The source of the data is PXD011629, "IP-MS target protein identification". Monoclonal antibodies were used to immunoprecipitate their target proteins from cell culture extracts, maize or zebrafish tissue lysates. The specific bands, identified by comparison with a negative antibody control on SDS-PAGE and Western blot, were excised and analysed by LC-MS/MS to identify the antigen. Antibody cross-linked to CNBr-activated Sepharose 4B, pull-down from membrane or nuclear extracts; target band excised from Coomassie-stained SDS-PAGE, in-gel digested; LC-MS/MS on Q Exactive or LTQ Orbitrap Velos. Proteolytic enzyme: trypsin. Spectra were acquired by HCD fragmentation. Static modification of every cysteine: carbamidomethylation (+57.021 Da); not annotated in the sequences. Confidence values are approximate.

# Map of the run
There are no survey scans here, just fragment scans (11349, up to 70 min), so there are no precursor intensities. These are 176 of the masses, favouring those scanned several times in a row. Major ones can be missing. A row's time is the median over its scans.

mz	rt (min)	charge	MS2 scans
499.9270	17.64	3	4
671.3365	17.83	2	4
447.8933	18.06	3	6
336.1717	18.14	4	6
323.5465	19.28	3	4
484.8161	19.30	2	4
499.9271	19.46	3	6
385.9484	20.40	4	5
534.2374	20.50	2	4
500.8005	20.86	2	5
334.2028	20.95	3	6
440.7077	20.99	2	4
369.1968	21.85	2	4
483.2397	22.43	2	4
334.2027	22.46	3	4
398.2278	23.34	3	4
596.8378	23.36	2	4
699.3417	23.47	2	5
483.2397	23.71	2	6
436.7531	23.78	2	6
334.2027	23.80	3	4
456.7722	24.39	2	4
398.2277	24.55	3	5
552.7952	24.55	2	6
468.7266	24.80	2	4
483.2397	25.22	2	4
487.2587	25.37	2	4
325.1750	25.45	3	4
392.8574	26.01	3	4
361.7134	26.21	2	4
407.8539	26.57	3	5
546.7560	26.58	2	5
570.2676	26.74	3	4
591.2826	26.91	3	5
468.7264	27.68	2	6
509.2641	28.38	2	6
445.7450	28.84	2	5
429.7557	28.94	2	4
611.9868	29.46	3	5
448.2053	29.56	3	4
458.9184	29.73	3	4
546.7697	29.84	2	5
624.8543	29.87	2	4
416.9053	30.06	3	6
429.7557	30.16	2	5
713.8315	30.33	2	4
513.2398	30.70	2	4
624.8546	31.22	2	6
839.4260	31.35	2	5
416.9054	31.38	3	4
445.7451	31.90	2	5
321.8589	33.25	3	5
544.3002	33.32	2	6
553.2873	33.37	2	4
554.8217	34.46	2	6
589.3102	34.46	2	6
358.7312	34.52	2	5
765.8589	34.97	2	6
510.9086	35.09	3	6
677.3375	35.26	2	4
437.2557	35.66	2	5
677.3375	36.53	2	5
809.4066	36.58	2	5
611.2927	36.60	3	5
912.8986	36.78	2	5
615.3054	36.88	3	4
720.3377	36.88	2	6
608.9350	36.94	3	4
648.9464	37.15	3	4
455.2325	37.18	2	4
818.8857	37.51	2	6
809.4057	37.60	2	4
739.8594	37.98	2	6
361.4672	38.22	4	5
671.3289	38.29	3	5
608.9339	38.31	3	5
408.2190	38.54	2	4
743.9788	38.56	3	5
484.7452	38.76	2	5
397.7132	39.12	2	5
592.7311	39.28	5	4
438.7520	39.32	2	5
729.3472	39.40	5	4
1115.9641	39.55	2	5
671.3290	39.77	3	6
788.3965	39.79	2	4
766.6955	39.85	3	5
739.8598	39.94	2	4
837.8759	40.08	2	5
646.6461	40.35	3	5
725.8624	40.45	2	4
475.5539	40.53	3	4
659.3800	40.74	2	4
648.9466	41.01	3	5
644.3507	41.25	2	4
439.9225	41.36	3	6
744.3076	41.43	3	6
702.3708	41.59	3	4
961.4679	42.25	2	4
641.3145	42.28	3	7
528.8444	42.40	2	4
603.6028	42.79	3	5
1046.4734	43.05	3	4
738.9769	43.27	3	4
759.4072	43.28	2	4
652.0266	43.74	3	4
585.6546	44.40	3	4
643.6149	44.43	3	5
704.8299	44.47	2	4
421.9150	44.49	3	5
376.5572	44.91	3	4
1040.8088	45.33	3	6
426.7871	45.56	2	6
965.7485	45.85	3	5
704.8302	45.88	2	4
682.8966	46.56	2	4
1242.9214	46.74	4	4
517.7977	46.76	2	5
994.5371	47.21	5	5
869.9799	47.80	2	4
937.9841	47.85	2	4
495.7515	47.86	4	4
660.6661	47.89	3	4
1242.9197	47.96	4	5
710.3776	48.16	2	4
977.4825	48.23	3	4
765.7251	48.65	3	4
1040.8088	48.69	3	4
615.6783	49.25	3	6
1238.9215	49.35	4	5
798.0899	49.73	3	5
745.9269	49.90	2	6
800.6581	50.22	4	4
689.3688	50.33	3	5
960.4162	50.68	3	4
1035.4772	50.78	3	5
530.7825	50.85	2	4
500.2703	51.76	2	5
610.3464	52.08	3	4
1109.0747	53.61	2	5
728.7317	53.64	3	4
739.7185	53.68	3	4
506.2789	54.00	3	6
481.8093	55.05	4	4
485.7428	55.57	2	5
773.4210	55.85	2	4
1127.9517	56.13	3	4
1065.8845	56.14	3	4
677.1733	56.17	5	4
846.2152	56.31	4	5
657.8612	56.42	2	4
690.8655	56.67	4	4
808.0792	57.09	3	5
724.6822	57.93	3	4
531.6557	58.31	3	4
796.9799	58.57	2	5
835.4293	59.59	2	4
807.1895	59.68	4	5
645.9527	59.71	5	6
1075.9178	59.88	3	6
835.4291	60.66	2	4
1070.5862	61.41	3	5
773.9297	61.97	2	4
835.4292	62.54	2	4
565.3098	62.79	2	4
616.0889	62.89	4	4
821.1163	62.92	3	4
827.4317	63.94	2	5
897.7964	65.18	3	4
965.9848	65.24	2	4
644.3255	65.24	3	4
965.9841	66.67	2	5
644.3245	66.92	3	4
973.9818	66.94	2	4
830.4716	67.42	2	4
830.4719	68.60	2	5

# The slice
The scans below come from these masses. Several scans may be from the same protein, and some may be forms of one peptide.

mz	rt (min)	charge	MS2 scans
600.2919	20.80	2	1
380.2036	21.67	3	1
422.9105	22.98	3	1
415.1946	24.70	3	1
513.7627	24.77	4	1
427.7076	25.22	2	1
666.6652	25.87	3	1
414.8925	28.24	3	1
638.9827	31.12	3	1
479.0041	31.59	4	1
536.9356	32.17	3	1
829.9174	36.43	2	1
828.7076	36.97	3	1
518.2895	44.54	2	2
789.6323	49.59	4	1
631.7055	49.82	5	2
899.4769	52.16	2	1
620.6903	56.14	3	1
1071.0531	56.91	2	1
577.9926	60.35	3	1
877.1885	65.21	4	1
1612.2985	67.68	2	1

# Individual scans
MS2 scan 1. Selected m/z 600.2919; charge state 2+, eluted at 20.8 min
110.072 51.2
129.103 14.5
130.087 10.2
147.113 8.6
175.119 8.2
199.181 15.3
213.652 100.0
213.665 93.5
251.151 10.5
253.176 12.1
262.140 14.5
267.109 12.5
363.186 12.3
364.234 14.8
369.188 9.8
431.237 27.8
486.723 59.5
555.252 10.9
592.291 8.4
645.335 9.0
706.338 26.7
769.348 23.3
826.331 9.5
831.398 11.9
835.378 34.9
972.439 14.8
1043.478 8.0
Candidates:
  RPDADVDQQR: 99%
Source protein: DnaJ homolog subfamily C member 15 (DNAJC15, Q9Y5T4, Homo sapiens)
What each peak is: 175.119 -> y1+, 431.237 -> y3+, 645.335 -> y5+, 831.398 -> y7+, 1043.478 -> y9+, 369.188 -> b3+, 555.252 -> b5+, 769.348 -> b7+
Probably mixed in: ILHENTQTDK (2+), giving 147.113 -> y1+, 262.140 -> y2+, 363.186 -> y3+, 364.234 -> b3+, 592.291 -> y5+, 706.338 -> y6+, 835.378 -> y7+, 972.439 -> y8+

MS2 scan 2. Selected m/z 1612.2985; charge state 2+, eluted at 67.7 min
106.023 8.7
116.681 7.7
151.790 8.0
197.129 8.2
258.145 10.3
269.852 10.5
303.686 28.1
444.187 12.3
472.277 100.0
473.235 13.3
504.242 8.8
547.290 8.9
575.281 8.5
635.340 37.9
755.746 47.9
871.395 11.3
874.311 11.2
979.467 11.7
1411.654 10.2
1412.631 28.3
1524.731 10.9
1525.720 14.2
Candidates:
  AFAGDIANQLATDAVQILGGNGFNTEYPVEK: 60%
  anything else: 40%
Source protein: Medium-chain specific acyl-CoA dehydrogenase, mitochondrial (ACADM, P11310, Homo sapiens), if the peptide is right
What each peak is: 472.277 -> y4+, 635.340 -> y5+, 979.467 -> y8+, 1411.654 -> y13+, 1524.731 -> y14+, 575.281 -> b6+, 258.145 -> y2-H2O+, 444.187 -> b5-H2O+, 871.395 -> b9-NH3+, 547.290 -> a6+, 197.129 -> PV internal

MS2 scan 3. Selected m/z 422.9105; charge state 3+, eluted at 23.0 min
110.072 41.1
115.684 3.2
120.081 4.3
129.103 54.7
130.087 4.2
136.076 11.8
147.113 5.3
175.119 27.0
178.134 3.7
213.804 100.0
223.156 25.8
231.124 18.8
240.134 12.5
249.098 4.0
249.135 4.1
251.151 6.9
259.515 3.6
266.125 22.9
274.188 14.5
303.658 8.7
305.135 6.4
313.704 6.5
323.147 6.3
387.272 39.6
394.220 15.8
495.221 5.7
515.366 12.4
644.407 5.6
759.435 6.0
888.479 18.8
Candidates:
  KHIEDEKLVR: 99%
Source protein: Branched-chain alpha-ketoacid dehydrogenase kinase (BCKDK, O14874, Homo sapiens)
What each peak is: 175.119 -> y1+, 274.188 -> y2+, 387.272 -> y3+, 515.366 -> y4+, 644.407 -> y5+, 759.435 -> y6+, 888.479 -> y7+, 313.704 -> y5-H2O++, 249.135 -> b2-NH3+, 495.221 -> HIED internal, 110.072 -> immonium H

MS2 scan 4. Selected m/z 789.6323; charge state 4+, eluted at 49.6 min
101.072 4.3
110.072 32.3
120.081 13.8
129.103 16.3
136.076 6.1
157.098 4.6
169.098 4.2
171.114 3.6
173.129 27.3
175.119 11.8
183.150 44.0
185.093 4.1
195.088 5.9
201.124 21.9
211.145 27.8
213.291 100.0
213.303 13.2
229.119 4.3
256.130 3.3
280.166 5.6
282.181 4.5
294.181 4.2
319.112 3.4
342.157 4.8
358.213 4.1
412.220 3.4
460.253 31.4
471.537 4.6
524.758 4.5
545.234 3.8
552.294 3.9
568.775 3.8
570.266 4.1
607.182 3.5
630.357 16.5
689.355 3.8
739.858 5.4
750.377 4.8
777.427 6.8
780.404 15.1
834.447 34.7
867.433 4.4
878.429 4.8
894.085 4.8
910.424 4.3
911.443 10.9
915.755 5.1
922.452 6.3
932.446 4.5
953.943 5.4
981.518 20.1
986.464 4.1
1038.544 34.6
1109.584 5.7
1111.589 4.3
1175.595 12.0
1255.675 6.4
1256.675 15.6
Candidates:
  ISPLFGHLDMHSGAQSGPM(ox)HGFGFGLPTSR selected as M+1: 80%
  anything else: 20%
Source protein: Branched-chain alpha-ketoacid dehydrogenase kinase (BCKDK, O14874, Homo sapiens), if the peptide is right
What each peak is: 175.119 -> y1+, 460.253 -> y4+, 630.357 -> y6+, 777.427 -> y7+, 834.447 -> y8+, 981.518 -> y9+, 1038.544 -> y10+, 1175.595 -> y11+, 910.424 -> y18++, 953.943 -> y19++, 201.124 -> b2+, 878.429 -> y18-CH4SO++, 280.166 -> b3-H2O+, 173.129 -> a2+, 157.098 -> SP-CO internal, 171.114 -> GL internal, 183.150 -> PL-CO internal, 185.093 -> SP internal, 195.088 -> GH internal, 211.145 -> PL internal, 229.119 -> LD internal, 342.157 -> FGH internal, 358.213 -> PLF internal, 552.294 -> PLFGH internal, 101.072 -> immonium Q, 110.072 -> immonium H, 120.081 -> immonium F

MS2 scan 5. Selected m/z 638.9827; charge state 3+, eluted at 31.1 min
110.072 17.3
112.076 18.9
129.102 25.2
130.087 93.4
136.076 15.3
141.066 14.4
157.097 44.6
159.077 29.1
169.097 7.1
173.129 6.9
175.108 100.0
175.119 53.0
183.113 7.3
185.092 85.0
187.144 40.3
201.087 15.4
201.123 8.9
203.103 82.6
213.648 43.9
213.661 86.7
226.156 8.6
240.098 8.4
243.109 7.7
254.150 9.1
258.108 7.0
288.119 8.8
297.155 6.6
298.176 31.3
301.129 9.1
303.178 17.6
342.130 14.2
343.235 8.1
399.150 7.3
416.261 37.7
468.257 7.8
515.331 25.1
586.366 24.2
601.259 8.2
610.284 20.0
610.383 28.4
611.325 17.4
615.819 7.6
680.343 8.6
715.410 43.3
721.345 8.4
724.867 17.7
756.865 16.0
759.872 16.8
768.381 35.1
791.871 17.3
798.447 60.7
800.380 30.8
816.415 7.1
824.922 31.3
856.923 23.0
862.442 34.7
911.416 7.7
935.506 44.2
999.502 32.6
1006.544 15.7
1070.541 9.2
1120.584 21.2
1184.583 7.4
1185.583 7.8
Candidates:
  TTLSAEQNAHM(ox)EAVLQR: 99%
Source protein: Putative ribosome-binding factor A, mitochondrial (RBFA, Q8N0V3, Homo sapiens)
What each peak is: 175.119 -> y1+, 303.178 -> y2+, 416.261 -> y3+, 515.331 -> y4+, 586.366 -> y5+, 715.410 -> y6+, 862.442 -> y7+, 999.502 -> y8+, 1070.541 -> y9+, 1184.583 -> y10+, 721.345 -> y12++, 756.865 -> y13++, 800.380 -> y14++, 856.923 -> y15++, 203.103 -> b2+, 798.447 -> y7-CH4SO+, 935.506 -> y8-CH4SO+, 1006.544 -> y9-CH4SO+, 1120.584 -> y10-CH4SO+, 724.867 -> y13-CH4SO++, 768.381 -> y14-CH4SO++, 791.871 -> y14-NH3++, 824.922 -> y15-CH4SO++, 185.092 -> b2-H2O+, 298.176 -> b3-H2O+, 175.108 -> a2+, 141.066 -> SA-H2O internal, 159.077 -> SA internal, 173.129 -> LS-CO internal, 183.113 -> LS-H2O internal, 201.087 -> AE internal, 201.123 -> LS internal, 240.098 -> EQ-H2O internal, 243.109 -> QN internal, 258.108 -> EQ internal, 288.119 -> SAE internal, 110.072 -> immonium H, 1185.583 -> y10+ isotope

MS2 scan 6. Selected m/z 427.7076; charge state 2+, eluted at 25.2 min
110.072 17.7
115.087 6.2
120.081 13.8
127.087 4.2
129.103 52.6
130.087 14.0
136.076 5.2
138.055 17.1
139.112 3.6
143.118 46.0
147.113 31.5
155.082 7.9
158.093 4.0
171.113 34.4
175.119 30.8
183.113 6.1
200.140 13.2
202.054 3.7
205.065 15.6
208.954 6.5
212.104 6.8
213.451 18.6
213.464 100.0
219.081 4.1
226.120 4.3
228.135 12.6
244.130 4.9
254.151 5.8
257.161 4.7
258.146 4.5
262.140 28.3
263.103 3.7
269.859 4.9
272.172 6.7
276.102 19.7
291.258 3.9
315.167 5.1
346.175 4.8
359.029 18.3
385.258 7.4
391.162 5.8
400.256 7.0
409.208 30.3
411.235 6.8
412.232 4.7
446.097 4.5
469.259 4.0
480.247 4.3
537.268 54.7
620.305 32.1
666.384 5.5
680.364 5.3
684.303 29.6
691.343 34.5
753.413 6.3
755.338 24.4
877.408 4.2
Candidates:
  VAM(ox)GAFDK: 99%
Source protein: Medium-chain specific acyl-CoA dehydrogenase, mitochondrial (ACADM, P11310, Homo sapiens)
What each peak is: 147.113 -> y1+, 262.140 -> y2+, 409.208 -> y3+, 480.247 -> y4+, 537.268 -> y5+, 684.303 -> y6+, 755.338 -> y7+, 171.113 -> b2+, 129.103 -> y1-H2O+, 130.087 -> y1-NH3+, 244.130 -> y2-H2O+, 620.305 -> y6-CH4SO+, 691.343 -> y7-CH4SO+, 254.151 -> b3-CH4SO+, 143.118 -> a2+, 276.102 -> AM(ox)G internal, 391.162 -> GAFD internal, 120.081 -> immonium F

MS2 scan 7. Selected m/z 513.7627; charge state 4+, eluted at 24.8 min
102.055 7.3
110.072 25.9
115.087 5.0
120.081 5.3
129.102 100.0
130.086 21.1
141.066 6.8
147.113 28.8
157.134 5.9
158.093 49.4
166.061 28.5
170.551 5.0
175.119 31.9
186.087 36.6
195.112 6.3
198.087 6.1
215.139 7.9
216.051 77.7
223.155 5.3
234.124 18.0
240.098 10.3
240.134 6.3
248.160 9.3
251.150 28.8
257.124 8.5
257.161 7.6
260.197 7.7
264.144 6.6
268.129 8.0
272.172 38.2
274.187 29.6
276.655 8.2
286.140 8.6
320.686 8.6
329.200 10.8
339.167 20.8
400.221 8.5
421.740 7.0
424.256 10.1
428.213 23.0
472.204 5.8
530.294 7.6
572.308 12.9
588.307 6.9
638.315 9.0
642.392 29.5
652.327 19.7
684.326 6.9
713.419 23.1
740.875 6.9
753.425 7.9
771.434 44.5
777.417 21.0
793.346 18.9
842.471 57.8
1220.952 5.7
Candidates: no peptide assigned

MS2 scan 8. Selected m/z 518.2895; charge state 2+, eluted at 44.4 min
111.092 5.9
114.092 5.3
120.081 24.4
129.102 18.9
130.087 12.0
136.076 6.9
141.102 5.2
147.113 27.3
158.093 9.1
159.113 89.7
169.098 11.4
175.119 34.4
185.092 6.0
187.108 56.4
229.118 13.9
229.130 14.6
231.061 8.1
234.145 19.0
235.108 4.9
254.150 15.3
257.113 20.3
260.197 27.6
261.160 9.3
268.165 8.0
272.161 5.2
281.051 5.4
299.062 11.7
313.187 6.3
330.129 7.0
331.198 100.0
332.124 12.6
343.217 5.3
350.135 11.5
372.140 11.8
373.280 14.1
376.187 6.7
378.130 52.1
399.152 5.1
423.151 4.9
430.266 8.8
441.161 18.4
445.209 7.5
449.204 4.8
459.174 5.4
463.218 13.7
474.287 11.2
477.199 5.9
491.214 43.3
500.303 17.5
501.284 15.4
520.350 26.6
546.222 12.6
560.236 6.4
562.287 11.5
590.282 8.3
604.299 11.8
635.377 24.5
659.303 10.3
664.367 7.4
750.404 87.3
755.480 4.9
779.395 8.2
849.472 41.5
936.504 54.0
Candidates:
  DFIDSVLVK: 35%
  SVVCRSLSK: 10%
  anything else: 55%
The fragments do not clearly separate these candidates.
Source protein: TOM1-like protein 2 (TOM1L2, Q6ZVM7, Homo sapiens), if the peptide is right
What each peak is for the first candidate: 147.113 -> y1+, 376.187 -> b3+, 491.214 -> b4+, 129.102 -> y1-H2O+, 130.087 -> y1-NH3+, 755.480 -> y7-H2O+, 560.236 -> b5-H2O+, 659.303 -> b6-H2O+, 235.108 -> a2+, 463.218 -> a4+, 120.081 -> immonium F

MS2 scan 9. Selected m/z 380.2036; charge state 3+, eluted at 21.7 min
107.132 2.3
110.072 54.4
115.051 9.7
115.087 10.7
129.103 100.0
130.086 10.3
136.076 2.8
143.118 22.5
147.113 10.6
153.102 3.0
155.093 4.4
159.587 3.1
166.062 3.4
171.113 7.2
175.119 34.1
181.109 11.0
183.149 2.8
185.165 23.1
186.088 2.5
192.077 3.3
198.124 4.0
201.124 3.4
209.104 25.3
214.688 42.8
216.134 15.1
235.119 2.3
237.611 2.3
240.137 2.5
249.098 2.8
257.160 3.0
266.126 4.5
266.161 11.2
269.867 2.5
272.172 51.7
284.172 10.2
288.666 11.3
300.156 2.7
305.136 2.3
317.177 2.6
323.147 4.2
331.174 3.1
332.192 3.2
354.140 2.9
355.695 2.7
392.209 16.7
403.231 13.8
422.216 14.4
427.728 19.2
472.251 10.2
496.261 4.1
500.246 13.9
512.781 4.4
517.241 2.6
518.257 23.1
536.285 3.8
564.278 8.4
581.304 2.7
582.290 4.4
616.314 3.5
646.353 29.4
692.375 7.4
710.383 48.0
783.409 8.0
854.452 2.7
Candidates:
  GGGIAHKDLDR: 99%
Source protein: Branched-chain alpha-ketoacid dehydrogenase kinase (BCKDK, O14874, Homo sapiens)
What each peak is: 175.119 -> y1+, 403.231 -> y3+, 518.257 -> y4+, 646.353 -> y5+, 783.409 -> y6+, 392.209 -> y6++, 854.452 -> y7+, 427.728 -> y7++, 512.781 -> y9++, 115.051 -> b2+, 500.246 -> y4-H2O+, 110.072 -> immonium H

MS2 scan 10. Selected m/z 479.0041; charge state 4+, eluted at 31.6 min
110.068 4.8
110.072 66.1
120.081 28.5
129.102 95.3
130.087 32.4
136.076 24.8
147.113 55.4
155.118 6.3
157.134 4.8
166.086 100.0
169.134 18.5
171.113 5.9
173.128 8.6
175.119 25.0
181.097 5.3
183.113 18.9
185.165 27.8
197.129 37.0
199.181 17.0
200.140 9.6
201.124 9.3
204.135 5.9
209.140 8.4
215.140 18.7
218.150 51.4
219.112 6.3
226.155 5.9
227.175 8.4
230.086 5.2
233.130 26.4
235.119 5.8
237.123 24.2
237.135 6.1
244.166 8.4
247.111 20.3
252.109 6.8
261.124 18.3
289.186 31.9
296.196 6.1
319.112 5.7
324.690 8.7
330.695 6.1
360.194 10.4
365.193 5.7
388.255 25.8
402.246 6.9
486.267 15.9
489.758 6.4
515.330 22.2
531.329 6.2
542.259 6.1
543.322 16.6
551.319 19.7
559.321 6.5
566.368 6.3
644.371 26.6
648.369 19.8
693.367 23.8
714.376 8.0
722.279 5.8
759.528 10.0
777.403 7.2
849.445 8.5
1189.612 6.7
Candidates:
  VM(ox)ILNHPDKGGSPYVAAK: 99%
Source protein: DnaJ homolog subfamily C member 15 (DNAJC15, Q9Y5T4, Homo sapiens)
What each peak is: 147.113 -> y1+, 218.150 -> y2+, 289.186 -> y3+, 388.255 -> y4+, 551.319 -> y5+, 648.369 -> y6+, 324.690 -> y6++, 849.445 -> y9+, 1189.612 -> y12+, 777.403 -> y15++, 247.111 -> b2+, 360.194 -> b3+, 129.102 -> y1-H2O+, 130.087 -> y1-NH3+, 200.140 -> y2-H2O+, 201.124 -> y2-NH3+, 183.113 -> b2-CH4SO+, 296.196 -> b3-CH4SO+, 219.112 -> a2+, 365.193 -> LNH internal, 542.259 -> PDKGGS internal, 110.072 -> immonium H, 136.076 -> immonium Y

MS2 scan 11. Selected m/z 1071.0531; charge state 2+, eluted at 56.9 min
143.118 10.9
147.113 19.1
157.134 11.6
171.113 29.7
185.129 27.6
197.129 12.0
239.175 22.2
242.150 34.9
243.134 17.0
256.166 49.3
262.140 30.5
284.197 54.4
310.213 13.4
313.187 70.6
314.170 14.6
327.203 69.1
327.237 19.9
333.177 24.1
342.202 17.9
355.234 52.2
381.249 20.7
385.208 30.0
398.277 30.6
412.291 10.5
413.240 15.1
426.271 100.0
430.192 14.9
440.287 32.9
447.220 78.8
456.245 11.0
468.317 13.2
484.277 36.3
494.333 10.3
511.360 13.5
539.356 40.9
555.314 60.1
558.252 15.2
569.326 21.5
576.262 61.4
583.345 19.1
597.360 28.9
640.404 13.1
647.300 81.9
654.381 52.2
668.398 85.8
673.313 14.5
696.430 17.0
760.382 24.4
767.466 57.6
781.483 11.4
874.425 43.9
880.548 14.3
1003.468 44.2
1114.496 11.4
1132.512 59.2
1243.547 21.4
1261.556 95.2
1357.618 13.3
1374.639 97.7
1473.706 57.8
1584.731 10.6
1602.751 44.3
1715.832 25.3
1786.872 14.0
Candidates:
  VAIAALEVLEEENLAENADK: 99%
Source protein: Ornithine aminotransferase, mitochondrial (OAT, P04181, Homo sapiens)
What each peak is: 147.113 -> y1+, 262.140 -> y2+, 333.177 -> y3+, 447.220 -> y4+, 576.262 -> y5+, 647.300 -> y6+, 760.382 -> y7+, 874.425 -> y8+, 1003.468 -> y9+, 1132.512 -> y10+, 1261.556 -> y11+, 1374.639 -> y12+, 1473.706 -> y13+, 1602.751 -> y14+, 1715.832 -> y15+, 1786.872 -> y16+, 171.113 -> b2+, 284.197 -> b3+, 355.234 -> b4+, 426.271 -> b5+, 539.356 -> b6+, 668.398 -> b7+, 767.466 -> b8+, 880.548 -> b9+, 430.192 -> y4-NH3+, 558.252 -> y5-H2O+, 1114.496 -> y10-H2O+, 1243.547 -> y11-H2O+, 1357.618 -> y12-NH3+, 1584.731 -> y14-H2O+, 143.118 -> a2+, 327.237 -> a4+, 398.277 -> a5+, 511.360 -> a6+, 640.404 -> a7+, 157.134 -> AI-CO internal, 185.129 -> AI internal, 243.134 -> LE internal, 256.166 -> AIA internal, 314.170 -> ALE internal, 327.203 -> AIAA internal, 342.202 -> LEV internal, 385.208 -> AALE internal, 413.240 -> ALEV internal

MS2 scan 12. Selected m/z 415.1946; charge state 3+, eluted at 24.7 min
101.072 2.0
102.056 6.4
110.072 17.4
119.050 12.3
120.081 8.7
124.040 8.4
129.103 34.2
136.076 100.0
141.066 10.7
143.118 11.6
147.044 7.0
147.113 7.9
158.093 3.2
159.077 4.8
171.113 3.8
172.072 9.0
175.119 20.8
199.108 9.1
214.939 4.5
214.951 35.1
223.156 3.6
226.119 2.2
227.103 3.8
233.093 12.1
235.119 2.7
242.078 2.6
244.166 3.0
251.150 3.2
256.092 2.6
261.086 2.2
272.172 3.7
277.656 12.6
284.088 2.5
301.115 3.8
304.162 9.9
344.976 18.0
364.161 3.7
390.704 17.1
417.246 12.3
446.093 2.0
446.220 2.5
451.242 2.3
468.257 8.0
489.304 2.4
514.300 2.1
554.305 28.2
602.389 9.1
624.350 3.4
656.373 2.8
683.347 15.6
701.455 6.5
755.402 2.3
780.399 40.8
Candidates:
  YNGEPEHIER: 99%
Source protein: Delta(14)-sterol reductase LBR (LBR, Q14739, Homo sapiens)
What each peak is: 175.119 -> y1+, 304.162 -> y2+, 417.246 -> y3+, 554.305 -> y4+, 277.656 -> y4++, 683.347 -> y5+, 780.399 -> y6+, 390.704 -> y6++, 158.093 -> y1-NH3+, 446.220 -> y7-H2O++, 261.086 -> b2-NH3+, 172.072 -> NG internal, 199.108 -> EP-CO internal, 223.156 -> HI-CO internal, 227.103 -> EP internal, 251.150 -> HI internal, 301.115 -> NGE internal, 364.161 -> PEH internal, 102.056 -> immonium E, 110.072 -> immonium H, 136.076 -> immonium Y

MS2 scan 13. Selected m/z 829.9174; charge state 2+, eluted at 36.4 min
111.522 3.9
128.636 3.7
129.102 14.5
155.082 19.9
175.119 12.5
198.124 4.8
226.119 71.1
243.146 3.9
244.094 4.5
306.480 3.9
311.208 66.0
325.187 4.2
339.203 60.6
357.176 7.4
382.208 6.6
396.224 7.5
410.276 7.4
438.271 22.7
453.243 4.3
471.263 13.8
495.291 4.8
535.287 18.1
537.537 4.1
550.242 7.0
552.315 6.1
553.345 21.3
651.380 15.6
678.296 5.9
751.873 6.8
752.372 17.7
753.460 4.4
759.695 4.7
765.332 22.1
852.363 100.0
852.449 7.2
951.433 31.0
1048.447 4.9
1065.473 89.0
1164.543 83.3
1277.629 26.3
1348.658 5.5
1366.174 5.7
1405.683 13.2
Candidates:
  GVPGAIVNVSSQCSQR: 99%
Source protein: L-xylulose reductase (DCXR, Q7Z4W1, Homo sapiens)
What each peak is: 175.119 -> y1+, 550.242 -> y4+, 678.296 -> y5+, 765.332 -> y6+, 852.363 -> y7+, 951.433 -> y8+, 1065.473 -> y9+, 1164.543 -> y10+, 1277.629 -> y11+, 1348.658 -> y12+, 1405.683 -> y13+, 751.873 -> y14++, 382.208 -> b5+, 495.291 -> b6+, 1048.447 -> y9-NH3+, 129.102 -> a2+, 155.082 -> PG internal, 226.119 -> PGA internal, 325.187 -> VPGA internal, 339.203 -> PGAI internal, 438.271 -> PGAIV internal, 552.315 -> PGAIVN internal

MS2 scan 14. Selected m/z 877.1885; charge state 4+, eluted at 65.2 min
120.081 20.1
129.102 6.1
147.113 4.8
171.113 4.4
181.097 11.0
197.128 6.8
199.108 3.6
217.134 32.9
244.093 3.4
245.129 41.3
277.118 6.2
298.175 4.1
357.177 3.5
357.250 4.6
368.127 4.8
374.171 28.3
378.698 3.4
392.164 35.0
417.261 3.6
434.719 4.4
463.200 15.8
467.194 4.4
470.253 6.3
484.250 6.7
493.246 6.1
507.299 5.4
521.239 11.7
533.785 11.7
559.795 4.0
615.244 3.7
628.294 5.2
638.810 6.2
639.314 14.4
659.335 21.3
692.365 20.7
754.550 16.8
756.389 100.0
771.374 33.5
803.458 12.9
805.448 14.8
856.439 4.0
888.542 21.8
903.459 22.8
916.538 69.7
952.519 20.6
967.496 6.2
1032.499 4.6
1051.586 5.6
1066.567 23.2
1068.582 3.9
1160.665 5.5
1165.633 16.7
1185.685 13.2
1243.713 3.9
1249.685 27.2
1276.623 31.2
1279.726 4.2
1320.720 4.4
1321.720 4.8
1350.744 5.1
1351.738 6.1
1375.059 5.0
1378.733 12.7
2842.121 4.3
Candidates:
  SAIRDNNPVVVLENELM(ox)YGVPFEFPPEAQSK: 90%
Source protein: Pyruvate dehydrogenase E1 component subunit beta, mitochondrial (PDHB, P11177, Homo sapiens)
What each peak is: 147.113 -> y1+, 659.335 -> y6+, 756.389 -> y7+, 378.698 -> y7++, 903.459 -> y8+, 1032.499 -> y9+, 1276.623 -> y11+, 638.810 -> y11++, 771.374 -> b7+, 434.719 -> b8++, 967.496 -> b9+, 484.250 -> b9++, 1066.567 -> b10+, 533.785 -> b10++, 1165.633 -> b11+, 129.102 -> y1-H2O+, 639.314 -> b6-H2O+, 357.177 -> LEN internal, 368.127 -> M(ox)YG internal, 374.171 -> PFE internal, 467.194 -> M(ox)YGV internal, 521.239 -> PFEF internal, 120.081 -> immonium F

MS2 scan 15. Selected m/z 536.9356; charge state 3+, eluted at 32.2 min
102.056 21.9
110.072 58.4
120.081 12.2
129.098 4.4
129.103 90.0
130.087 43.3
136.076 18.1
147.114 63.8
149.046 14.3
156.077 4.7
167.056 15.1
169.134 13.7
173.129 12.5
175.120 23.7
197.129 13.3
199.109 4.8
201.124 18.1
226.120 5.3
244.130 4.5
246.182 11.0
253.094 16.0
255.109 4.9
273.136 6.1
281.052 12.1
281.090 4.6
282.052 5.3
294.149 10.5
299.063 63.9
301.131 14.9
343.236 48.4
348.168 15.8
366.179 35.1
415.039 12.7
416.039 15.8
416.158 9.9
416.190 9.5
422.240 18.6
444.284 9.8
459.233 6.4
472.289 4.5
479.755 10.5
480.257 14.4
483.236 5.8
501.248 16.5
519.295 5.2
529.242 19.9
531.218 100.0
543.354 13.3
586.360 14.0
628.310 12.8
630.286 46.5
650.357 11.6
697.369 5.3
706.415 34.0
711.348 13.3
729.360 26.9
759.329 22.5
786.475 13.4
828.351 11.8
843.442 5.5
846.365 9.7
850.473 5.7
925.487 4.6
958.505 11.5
Candidates:
  DRGSDVESLDKLM(ox)K: 99%
Source protein: ATP-dependent zinc metalloprotease YME1L1 (YME1L1, Q96TA2, Homo sapiens)
What each peak is: 147.114 -> y1+, 294.149 -> y2+, 650.357 -> y5+, 850.473 -> y7+, 416.190 -> b4+, 531.218 -> b5+, 630.286 -> b6+, 759.329 -> b7+, 846.365 -> b8+, 129.103 -> y1-H2O+, 130.087 -> y1-NH3+, 343.236 -> y3-CH4SO+, 586.360 -> y5-CH4SO+, 786.475 -> y7-CH4SO+, 255.109 -> b2-NH3+, 156.077 -> b3-H2O++, 828.351 -> b8-H2O+, 102.056 -> immonium E

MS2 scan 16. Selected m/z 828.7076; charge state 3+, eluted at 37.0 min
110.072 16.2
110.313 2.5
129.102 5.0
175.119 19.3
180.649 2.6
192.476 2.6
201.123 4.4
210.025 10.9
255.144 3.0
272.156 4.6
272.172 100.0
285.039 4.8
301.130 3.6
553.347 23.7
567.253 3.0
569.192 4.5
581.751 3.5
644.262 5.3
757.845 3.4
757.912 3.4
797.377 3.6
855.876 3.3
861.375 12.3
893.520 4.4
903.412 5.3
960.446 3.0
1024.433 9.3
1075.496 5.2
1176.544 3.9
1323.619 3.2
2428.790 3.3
Candidates:
  DLDRVM(ox)DYHFTTAEASTQDPR: 90%
Source protein: Branched-chain alpha-ketoacid dehydrogenase kinase (BCKDK, O14874, Homo sapiens)
What each peak is: 175.119 -> y1+, 272.172 -> y2+, 903.412 -> y8+, 1075.496 -> y10+, 1176.544 -> y11+, 1323.619 -> y12+, 861.375 -> b7+, 1024.433 -> b8+, 855.876 -> b14++, 255.144 -> y2-NH3+, 797.377 -> b7-CH4SO+, 960.446 -> b8-CH4SO+, 201.123 -> a2+, 301.130 -> YH internal, 110.072 -> immonium H

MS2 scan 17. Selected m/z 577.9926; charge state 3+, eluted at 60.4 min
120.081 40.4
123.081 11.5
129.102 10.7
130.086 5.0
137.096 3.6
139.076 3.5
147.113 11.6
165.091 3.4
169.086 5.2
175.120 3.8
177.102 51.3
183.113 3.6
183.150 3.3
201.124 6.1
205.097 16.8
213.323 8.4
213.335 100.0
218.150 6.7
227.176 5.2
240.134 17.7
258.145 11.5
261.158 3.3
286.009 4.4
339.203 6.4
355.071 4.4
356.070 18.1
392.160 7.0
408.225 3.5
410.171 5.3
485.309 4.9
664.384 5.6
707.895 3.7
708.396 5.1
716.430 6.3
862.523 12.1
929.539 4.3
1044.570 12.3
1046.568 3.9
Candidates:
  GFLSGLLDNVKQELAK: 99%
Source protein: Mitochondrial import inner membrane translocase subunit TIM44 (TIMM44, O43615, Homo sapiens)
What each peak is: 147.113 -> y1+, 218.150 -> y2+, 716.430 -> y6+, 929.539 -> y8+, 1044.570 -> y9+, 664.384 -> y12++, 707.895 -> y13++, 205.097 -> b2+, 129.102 -> y1-H2O+, 130.086 -> y1-NH3+, 201.124 -> y2-NH3+, 177.102 -> a2+, 240.134 -> LSG-H2O internal, 258.145 -> LSG internal, 120.081 -> immonium F, 708.396 -> y13++ isotope

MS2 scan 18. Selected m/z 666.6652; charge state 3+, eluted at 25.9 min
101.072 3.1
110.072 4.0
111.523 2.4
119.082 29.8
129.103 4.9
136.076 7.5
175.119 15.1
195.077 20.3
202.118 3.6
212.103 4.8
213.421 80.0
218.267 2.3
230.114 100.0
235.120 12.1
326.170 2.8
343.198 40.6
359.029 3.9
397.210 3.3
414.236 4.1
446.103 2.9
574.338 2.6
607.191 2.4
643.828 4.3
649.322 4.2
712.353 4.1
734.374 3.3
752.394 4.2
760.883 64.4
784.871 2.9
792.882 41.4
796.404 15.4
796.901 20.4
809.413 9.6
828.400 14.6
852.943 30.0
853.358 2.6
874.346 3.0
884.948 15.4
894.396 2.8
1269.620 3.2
Candidates:
  QTLATPPM(ox)GDVHIAIM(ox)DR: 90%
Source protein: Regulating synaptic membrane exocytosis protein 3 (RIMS3, Q9UJD0, Homo sapiens)
What each peak is: 175.119 -> y1+, 792.882 -> y14++, 828.400 -> y15++, 884.948 -> y16++, 230.114 -> b2+, 343.198 -> b3+, 414.236 -> b4+, 760.883 -> y14-CH4SO++, 796.404 -> y15-CH4SO++, 852.943 -> y16-CH4SO++, 212.103 -> b2-H2O+, 326.170 -> b3-NH3+, 397.210 -> b4-NH3+, 101.072 -> a1+, 202.118 -> a2+, 110.072 -> immonium H, 796.901 -> y15-CH4SO++ isotope

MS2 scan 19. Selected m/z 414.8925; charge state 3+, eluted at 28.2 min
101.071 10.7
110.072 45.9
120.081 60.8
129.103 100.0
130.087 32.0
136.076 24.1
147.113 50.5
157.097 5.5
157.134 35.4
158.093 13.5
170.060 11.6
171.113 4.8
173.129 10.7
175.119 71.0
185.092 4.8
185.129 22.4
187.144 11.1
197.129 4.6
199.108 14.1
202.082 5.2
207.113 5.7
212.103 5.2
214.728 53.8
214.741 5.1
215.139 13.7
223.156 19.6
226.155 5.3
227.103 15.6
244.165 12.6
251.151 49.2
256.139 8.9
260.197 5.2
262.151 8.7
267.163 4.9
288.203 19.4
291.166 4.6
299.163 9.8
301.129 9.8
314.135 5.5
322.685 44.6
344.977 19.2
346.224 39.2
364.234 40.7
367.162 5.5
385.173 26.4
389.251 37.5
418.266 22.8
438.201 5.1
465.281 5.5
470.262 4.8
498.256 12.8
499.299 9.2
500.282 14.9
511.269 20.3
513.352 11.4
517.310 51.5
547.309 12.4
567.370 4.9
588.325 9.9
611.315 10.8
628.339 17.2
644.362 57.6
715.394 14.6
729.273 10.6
Candidates:
  HLLM(ox)SQQTLR: 99%
Source protein: Putative ribosome-binding factor A, mitochondrial (RBFA, Q8N0V3, Homo sapiens)
What each peak is: 175.119 -> y1+, 288.203 -> y2+, 389.251 -> y3+, 517.310 -> y4+, 251.151 -> b2+, 364.234 -> b3+, 511.269 -> b4+, 256.139 -> b4++, 158.093 -> y1-NH3+, 499.299 -> y4-H2O+, 500.282 -> y4-NH3+, 628.339 -> y5-NH3+, 346.224 -> b3-H2O+, 223.156 -> a2+, 101.071 -> immonium Q, 110.072 -> immonium H

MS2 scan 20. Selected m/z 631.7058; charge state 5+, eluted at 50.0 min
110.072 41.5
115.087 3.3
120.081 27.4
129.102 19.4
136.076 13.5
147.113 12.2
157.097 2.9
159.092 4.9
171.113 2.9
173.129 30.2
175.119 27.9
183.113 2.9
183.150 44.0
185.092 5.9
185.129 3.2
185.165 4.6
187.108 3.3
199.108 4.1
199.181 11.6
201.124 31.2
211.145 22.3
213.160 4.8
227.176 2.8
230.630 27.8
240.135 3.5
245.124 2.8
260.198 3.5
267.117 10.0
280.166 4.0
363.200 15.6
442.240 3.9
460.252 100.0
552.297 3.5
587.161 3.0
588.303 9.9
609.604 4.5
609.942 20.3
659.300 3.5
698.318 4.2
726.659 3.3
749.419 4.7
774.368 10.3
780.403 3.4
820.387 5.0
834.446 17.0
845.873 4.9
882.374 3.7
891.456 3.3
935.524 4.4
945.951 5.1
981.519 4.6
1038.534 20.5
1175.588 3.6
Candidates:
  ISPLFGHLDM(ox)HSGAQSGPMHGFGFGLPTSR: 90%
Source protein: Branched-chain alpha-ketoacid dehydrogenase kinase (BCKDK, O14874, Homo sapiens)
What each peak is: 175.119 -> y1+, 363.200 -> y3+, 460.252 -> y4+, 230.630 -> y4++, 834.446 -> y8+, 981.519 -> y9+, 1038.534 -> y10+, 1175.588 -> y11+, 588.303 -> y11++, 774.368 -> y15++, 945.951 -> y19++, 201.124 -> b2+, 245.124 -> y2-NH3+, 442.240 -> y4-H2O+, 183.113 -> b2-H2O+, 280.166 -> b3-H2O+, 173.129 -> a2+, 157.097 -> SP-CO internal, 171.113 -> GL internal, 183.150 -> PL-CO internal, 185.092 -> SP internal, 199.108 -> PT internal, 211.145 -> PL internal, 552.297 -> PLFGH internal, 110.072 -> immonium H, 120.081 -> immonium F

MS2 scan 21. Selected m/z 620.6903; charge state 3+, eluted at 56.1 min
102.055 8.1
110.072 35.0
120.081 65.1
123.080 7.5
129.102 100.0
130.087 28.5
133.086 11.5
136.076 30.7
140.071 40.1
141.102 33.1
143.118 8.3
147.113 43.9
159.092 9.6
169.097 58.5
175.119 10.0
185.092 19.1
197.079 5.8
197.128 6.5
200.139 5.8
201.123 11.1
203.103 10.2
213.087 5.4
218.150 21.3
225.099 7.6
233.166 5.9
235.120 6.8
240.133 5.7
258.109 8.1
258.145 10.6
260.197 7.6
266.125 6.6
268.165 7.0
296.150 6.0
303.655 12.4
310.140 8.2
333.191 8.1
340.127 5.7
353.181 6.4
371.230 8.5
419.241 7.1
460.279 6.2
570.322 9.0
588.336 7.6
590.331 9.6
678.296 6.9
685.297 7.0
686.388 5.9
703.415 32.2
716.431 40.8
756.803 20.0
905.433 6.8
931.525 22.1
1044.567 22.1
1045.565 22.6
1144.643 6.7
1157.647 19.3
Against scan 17, the neutral mass is about 128.09 Da heavier. The peaks in common include scan 17's y1+, y2+, y6+ and y9+. Moved by the same mass: that scan's b2+ to 333.191 (b3+ here).
Candidates:
  KGFLSGLLDNVKQELAK: 99%
Source protein: Mitochondrial import inner membrane translocase subunit TIM44 (TIMM44, O43615, Homo sapiens)
What each peak is: 147.113 -> y1+, 218.150 -> y2+, 460.279 -> y4+, 588.336 -> y5+, 716.431 -> y6+, 1044.567 -> y9+, 1157.647 -> y10+, 333.191 -> b3+, 590.331 -> b6+, 703.415 -> b7+, 931.525 -> b9+, 1045.565 -> b10+, 1144.643 -> b11+, 129.102 -> y1-H2O+, 130.087 -> y1-NH3+, 200.139 -> y2-H2O+, 201.123 -> y2-NH3+, 570.322 -> y5-H2O+, 169.097 -> b2-NH3+, 686.388 -> b7-NH3+, 240.133 -> LSG-H2O internal, 258.109 -> QE internal, 258.145 -> LSG internal, 371.230 -> LSGL internal, 102.055 -> immonium E, 120.081 -> immonium F

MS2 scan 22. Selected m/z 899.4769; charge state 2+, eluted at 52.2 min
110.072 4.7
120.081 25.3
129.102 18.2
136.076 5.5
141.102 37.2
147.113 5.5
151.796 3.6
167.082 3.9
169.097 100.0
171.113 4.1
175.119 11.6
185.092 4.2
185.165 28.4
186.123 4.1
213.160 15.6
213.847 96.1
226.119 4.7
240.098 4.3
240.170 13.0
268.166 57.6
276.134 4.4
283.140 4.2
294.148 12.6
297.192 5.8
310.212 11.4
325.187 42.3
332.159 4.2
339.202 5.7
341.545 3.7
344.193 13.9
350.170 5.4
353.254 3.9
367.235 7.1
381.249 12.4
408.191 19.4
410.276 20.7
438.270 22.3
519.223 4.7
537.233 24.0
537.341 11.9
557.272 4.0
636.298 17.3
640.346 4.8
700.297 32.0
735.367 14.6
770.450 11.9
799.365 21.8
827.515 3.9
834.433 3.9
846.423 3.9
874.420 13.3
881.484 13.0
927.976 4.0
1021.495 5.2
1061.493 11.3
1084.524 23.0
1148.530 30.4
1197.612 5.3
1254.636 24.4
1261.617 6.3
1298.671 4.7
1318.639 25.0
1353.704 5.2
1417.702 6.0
Candidates:
  VLPAVGISYVVYENM(ox)K: 99%
Source protein: Mitochondrial adenyl nucleotide antiporter SLC25A24 (SLC25A24, Q6NUK1, Homo sapiens)
What each peak is: 147.113 -> y1+, 294.148 -> y2+, 408.191 -> y3+, 537.233 -> y4+, 700.297 -> y5+, 799.365 -> y6+, 1061.493 -> y8+, 1148.530 -> y9+, 1261.617 -> y10+, 1318.639 -> y11+, 1417.702 -> y12+, 213.160 -> b2+, 310.212 -> b3+, 381.249 -> b4+, 537.341 -> b6+, 129.102 -> y1-H2O+, 344.193 -> y3-CH4SO+, 519.223 -> y4-H2O+, 636.298 -> y5-CH4SO+, 735.367 -> y6-CH4SO+, 834.433 -> y7-CH4SO+, 1084.524 -> y9-CH4SO+, 1197.612 -> y10-CH4SO+, 1254.636 -> y11-CH4SO+, 1353.704 -> y12-CH4SO+, 185.165 -> a2+, 353.254 -> a4+, 268.166 -> PAV internal, 325.187 -> PAVG internal, 332.159 -> SYV-H2O internal, 350.170 -> SYV internal, 438.270 -> PAVGI internal, 136.076 -> immonium Y

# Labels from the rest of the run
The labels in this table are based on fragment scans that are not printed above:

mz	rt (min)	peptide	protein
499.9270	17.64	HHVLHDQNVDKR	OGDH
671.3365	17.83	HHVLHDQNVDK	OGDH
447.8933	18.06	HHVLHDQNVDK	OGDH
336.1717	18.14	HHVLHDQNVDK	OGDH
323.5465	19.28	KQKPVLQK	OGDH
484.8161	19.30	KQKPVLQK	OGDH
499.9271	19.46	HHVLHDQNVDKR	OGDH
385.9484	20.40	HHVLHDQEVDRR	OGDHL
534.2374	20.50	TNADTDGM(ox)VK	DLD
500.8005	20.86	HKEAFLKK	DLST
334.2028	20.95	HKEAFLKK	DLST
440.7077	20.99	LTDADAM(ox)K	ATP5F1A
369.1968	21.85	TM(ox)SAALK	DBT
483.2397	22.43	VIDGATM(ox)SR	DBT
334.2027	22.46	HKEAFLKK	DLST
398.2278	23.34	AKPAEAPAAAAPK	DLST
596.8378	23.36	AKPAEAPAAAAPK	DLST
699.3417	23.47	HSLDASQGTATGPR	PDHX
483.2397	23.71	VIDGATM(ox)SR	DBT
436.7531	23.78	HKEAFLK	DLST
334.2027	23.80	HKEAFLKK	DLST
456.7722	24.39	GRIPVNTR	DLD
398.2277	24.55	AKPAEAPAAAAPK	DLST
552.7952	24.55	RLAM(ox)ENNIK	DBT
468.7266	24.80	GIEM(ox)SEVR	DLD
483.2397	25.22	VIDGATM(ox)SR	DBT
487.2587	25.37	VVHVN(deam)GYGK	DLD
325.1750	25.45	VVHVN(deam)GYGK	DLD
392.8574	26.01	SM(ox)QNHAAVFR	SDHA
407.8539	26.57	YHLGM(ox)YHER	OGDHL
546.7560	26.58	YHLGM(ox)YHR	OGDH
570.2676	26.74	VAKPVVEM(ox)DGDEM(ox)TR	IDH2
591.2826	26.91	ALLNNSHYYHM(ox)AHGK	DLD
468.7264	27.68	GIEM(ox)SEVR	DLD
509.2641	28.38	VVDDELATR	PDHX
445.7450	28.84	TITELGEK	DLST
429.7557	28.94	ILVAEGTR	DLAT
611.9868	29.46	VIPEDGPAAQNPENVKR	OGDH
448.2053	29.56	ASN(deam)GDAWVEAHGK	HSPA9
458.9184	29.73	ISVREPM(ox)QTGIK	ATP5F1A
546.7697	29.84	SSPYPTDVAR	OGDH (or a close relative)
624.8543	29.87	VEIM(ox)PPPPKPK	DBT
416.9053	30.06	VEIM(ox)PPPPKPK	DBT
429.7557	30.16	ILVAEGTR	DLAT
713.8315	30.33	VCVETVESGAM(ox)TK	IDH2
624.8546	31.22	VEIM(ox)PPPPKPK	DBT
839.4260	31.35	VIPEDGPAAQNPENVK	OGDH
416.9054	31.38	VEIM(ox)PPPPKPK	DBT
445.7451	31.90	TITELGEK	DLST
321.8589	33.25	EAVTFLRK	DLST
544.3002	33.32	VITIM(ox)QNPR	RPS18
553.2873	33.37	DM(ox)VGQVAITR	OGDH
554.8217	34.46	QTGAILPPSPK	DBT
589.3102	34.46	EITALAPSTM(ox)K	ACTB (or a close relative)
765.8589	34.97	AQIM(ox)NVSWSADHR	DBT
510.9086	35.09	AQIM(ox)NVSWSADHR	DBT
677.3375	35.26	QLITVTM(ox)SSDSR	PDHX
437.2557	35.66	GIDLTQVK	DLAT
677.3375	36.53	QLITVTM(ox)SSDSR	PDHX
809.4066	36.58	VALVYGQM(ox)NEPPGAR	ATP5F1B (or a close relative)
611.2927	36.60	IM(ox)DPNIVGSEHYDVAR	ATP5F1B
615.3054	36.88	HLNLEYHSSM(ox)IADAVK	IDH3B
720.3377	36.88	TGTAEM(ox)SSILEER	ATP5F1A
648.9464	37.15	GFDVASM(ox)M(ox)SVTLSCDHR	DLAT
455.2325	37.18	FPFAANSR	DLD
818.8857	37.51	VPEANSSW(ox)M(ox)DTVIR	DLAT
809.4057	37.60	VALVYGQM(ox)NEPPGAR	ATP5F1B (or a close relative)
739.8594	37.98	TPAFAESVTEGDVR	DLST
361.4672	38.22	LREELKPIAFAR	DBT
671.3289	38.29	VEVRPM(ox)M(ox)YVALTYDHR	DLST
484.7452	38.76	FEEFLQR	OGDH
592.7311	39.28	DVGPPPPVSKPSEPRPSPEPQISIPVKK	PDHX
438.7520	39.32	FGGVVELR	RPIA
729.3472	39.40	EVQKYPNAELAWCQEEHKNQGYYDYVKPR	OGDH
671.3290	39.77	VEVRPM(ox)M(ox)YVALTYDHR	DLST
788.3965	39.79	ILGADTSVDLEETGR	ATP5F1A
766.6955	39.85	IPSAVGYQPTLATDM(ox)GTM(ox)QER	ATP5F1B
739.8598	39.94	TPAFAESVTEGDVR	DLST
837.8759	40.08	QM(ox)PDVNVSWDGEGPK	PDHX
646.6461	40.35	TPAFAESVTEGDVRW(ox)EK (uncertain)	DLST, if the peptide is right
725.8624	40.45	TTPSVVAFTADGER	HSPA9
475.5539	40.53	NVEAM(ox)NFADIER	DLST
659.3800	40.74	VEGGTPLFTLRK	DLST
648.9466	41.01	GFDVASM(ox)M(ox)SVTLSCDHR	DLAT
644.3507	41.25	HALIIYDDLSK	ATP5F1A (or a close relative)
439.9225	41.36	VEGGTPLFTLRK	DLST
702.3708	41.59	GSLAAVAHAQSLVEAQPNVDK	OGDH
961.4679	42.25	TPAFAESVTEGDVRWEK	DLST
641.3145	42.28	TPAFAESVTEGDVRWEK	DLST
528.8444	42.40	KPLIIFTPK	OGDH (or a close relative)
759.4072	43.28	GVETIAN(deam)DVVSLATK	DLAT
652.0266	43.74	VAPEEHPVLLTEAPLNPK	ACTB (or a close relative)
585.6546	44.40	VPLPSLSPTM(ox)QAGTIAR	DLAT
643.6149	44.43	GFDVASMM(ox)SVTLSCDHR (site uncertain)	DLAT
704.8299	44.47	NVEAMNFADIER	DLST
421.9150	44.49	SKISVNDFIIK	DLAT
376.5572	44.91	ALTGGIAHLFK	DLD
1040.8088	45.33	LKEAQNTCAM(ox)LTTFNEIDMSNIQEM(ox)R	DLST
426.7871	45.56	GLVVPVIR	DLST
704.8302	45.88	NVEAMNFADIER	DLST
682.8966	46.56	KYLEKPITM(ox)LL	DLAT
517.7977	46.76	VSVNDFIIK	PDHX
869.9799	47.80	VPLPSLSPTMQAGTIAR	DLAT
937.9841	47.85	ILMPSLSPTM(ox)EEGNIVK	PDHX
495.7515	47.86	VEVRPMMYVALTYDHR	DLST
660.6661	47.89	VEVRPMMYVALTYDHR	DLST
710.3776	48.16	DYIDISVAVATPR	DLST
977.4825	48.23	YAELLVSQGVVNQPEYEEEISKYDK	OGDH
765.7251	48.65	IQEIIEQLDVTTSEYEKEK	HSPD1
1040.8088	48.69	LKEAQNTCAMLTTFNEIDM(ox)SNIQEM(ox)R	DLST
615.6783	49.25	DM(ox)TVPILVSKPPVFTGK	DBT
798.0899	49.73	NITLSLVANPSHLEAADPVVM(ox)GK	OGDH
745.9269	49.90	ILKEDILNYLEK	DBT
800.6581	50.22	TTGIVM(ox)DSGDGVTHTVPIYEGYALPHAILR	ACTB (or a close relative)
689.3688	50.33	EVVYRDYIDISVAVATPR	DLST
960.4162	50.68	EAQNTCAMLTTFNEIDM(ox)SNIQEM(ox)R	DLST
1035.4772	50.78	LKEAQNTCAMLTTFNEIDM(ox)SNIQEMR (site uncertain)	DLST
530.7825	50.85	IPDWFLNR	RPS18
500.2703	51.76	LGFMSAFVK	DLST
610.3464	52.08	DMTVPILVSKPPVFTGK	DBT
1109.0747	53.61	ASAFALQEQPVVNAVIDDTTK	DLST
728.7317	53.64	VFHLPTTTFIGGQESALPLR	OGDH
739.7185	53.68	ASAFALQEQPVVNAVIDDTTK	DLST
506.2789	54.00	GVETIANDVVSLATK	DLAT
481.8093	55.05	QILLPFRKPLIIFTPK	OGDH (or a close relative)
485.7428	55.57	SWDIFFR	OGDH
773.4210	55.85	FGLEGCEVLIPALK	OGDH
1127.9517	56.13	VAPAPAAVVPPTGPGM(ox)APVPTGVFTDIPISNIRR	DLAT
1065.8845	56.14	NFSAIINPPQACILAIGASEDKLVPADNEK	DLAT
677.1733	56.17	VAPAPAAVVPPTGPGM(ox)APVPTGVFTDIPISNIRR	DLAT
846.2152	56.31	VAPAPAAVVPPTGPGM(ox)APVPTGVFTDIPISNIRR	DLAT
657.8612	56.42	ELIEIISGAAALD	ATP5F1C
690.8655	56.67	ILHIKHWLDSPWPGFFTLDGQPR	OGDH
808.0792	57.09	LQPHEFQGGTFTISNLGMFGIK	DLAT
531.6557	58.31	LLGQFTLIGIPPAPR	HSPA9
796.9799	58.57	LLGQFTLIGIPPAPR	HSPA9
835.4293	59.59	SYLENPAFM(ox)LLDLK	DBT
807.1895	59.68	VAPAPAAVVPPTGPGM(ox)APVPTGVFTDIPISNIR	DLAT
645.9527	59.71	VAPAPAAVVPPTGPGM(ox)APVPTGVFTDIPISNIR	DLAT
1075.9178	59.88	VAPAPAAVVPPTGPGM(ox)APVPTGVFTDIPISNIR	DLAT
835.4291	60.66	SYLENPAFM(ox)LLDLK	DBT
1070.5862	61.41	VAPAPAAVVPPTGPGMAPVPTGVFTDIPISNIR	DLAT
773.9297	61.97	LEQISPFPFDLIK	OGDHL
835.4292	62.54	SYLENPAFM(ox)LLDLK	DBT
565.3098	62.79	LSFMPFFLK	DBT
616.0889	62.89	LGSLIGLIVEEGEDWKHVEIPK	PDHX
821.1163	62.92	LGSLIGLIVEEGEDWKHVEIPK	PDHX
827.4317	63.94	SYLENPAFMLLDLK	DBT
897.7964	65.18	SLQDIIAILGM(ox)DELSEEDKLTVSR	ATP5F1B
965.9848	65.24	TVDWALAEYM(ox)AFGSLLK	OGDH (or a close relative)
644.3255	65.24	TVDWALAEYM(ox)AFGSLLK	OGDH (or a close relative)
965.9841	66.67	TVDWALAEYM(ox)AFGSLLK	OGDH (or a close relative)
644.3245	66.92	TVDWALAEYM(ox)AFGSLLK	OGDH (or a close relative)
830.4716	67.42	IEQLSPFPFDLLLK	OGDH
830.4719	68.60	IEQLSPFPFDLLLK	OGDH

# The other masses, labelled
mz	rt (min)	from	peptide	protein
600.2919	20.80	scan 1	RPDADVDQQR	DNAJC15
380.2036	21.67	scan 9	GGGIAHKDLDR	BCKDK
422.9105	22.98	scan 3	KHIEDEKLVR	BCKDK
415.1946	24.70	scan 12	YNGEPEHIER	LBR
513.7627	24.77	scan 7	unlabelled	-
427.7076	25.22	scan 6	VAM(ox)GAFDK	ACADM
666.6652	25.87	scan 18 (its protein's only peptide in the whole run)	QTLATPPM(ox)GDVHIAIM(ox)DR	RIMS3 (rests on one peptide)
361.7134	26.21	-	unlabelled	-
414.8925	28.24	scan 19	HLLM(ox)SQQTLR	RBFA
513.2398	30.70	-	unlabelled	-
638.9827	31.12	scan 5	TTLSAEQNAHM(ox)EAVLQR	RBFA
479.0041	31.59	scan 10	VM(ox)ILNHPDKGGSPYVAAK	DNAJC15
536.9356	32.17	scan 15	DRGSDVESLDKLM(ox)K	YME1L1
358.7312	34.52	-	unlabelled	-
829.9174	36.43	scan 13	GVPGAIVNVSSQCSQR	DCXR
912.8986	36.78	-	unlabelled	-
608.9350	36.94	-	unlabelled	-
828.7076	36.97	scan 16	DLDRVM(ox)DYHFTTAEASTQDPR	BCKDK
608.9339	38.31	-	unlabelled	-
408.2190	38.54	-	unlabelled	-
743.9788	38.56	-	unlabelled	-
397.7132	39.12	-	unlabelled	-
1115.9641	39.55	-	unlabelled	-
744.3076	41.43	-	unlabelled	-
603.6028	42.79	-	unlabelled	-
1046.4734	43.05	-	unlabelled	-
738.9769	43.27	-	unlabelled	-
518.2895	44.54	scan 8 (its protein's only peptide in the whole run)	DFIDSVLVK (only a guess)	TOM1L2, if the peptide is right (rests on one peptide)
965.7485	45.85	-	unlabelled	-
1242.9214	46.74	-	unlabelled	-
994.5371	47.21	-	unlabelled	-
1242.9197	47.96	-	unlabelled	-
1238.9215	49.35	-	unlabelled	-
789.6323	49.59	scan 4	ISPLFGHLDMHSGAQSGPM(ox)HGFGFGLPTSR selected as M+1 (uncertain)	BCKDK, if the peptide is right
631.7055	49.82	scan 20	ISPLFGHLDM(ox)HSGAQSGPMHGFGFGLPTSR	BCKDK
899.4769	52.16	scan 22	VLPAVGISYVVYENM(ox)K	SLC25A24
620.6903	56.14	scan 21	KGFLSGLLDNVKQELAK	TIMM44
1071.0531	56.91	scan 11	VAIAALEVLEEENLAENADK	OAT
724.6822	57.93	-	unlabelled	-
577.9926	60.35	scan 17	GFLSGLLDNVKQELAK	TIMM44
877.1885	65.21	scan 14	SAIRDNNPVVVLENELM(ox)YGVPFEFPPEAQSK	PDHB
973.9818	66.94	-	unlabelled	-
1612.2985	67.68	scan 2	AFAGDIANQLATDAVQILGGNGFNTEYPVEK (uncertain)	ACADM, if the peptide is right

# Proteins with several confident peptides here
- Scans 1 and 10: 2 peptides of DnaJ homolog subfamily C member 15 (DNAJC15, Q9Y5T4, Homo sapiens). These scans cover residues 26-35 and 119-136 of its 150 residues.
- Scans 3, 9, 16 and 20: 4 peptides of Branched-chain alpha-ketoacid dehydrogenase kinase (BCKDK, O14874, Homo sapiens). These scans cover residues 178-187 and 317-374 of its 412 residues. Scan 4 may belong here too.
- Scans 5 and 19: 2 peptides of Putative ribosome-binding factor A, mitochondrial (RBFA, Q8N0V3, Homo sapiens). These scans cover residues 142-158 and 165-174 of its 343 residues.
- Scans 17 and 21: 2 peptides of Mitochondrial import inner membrane translocase subunit TIM44 (TIMM44, O43615, Homo sapiens). These scans cover residues 57-73 of its 452 residues.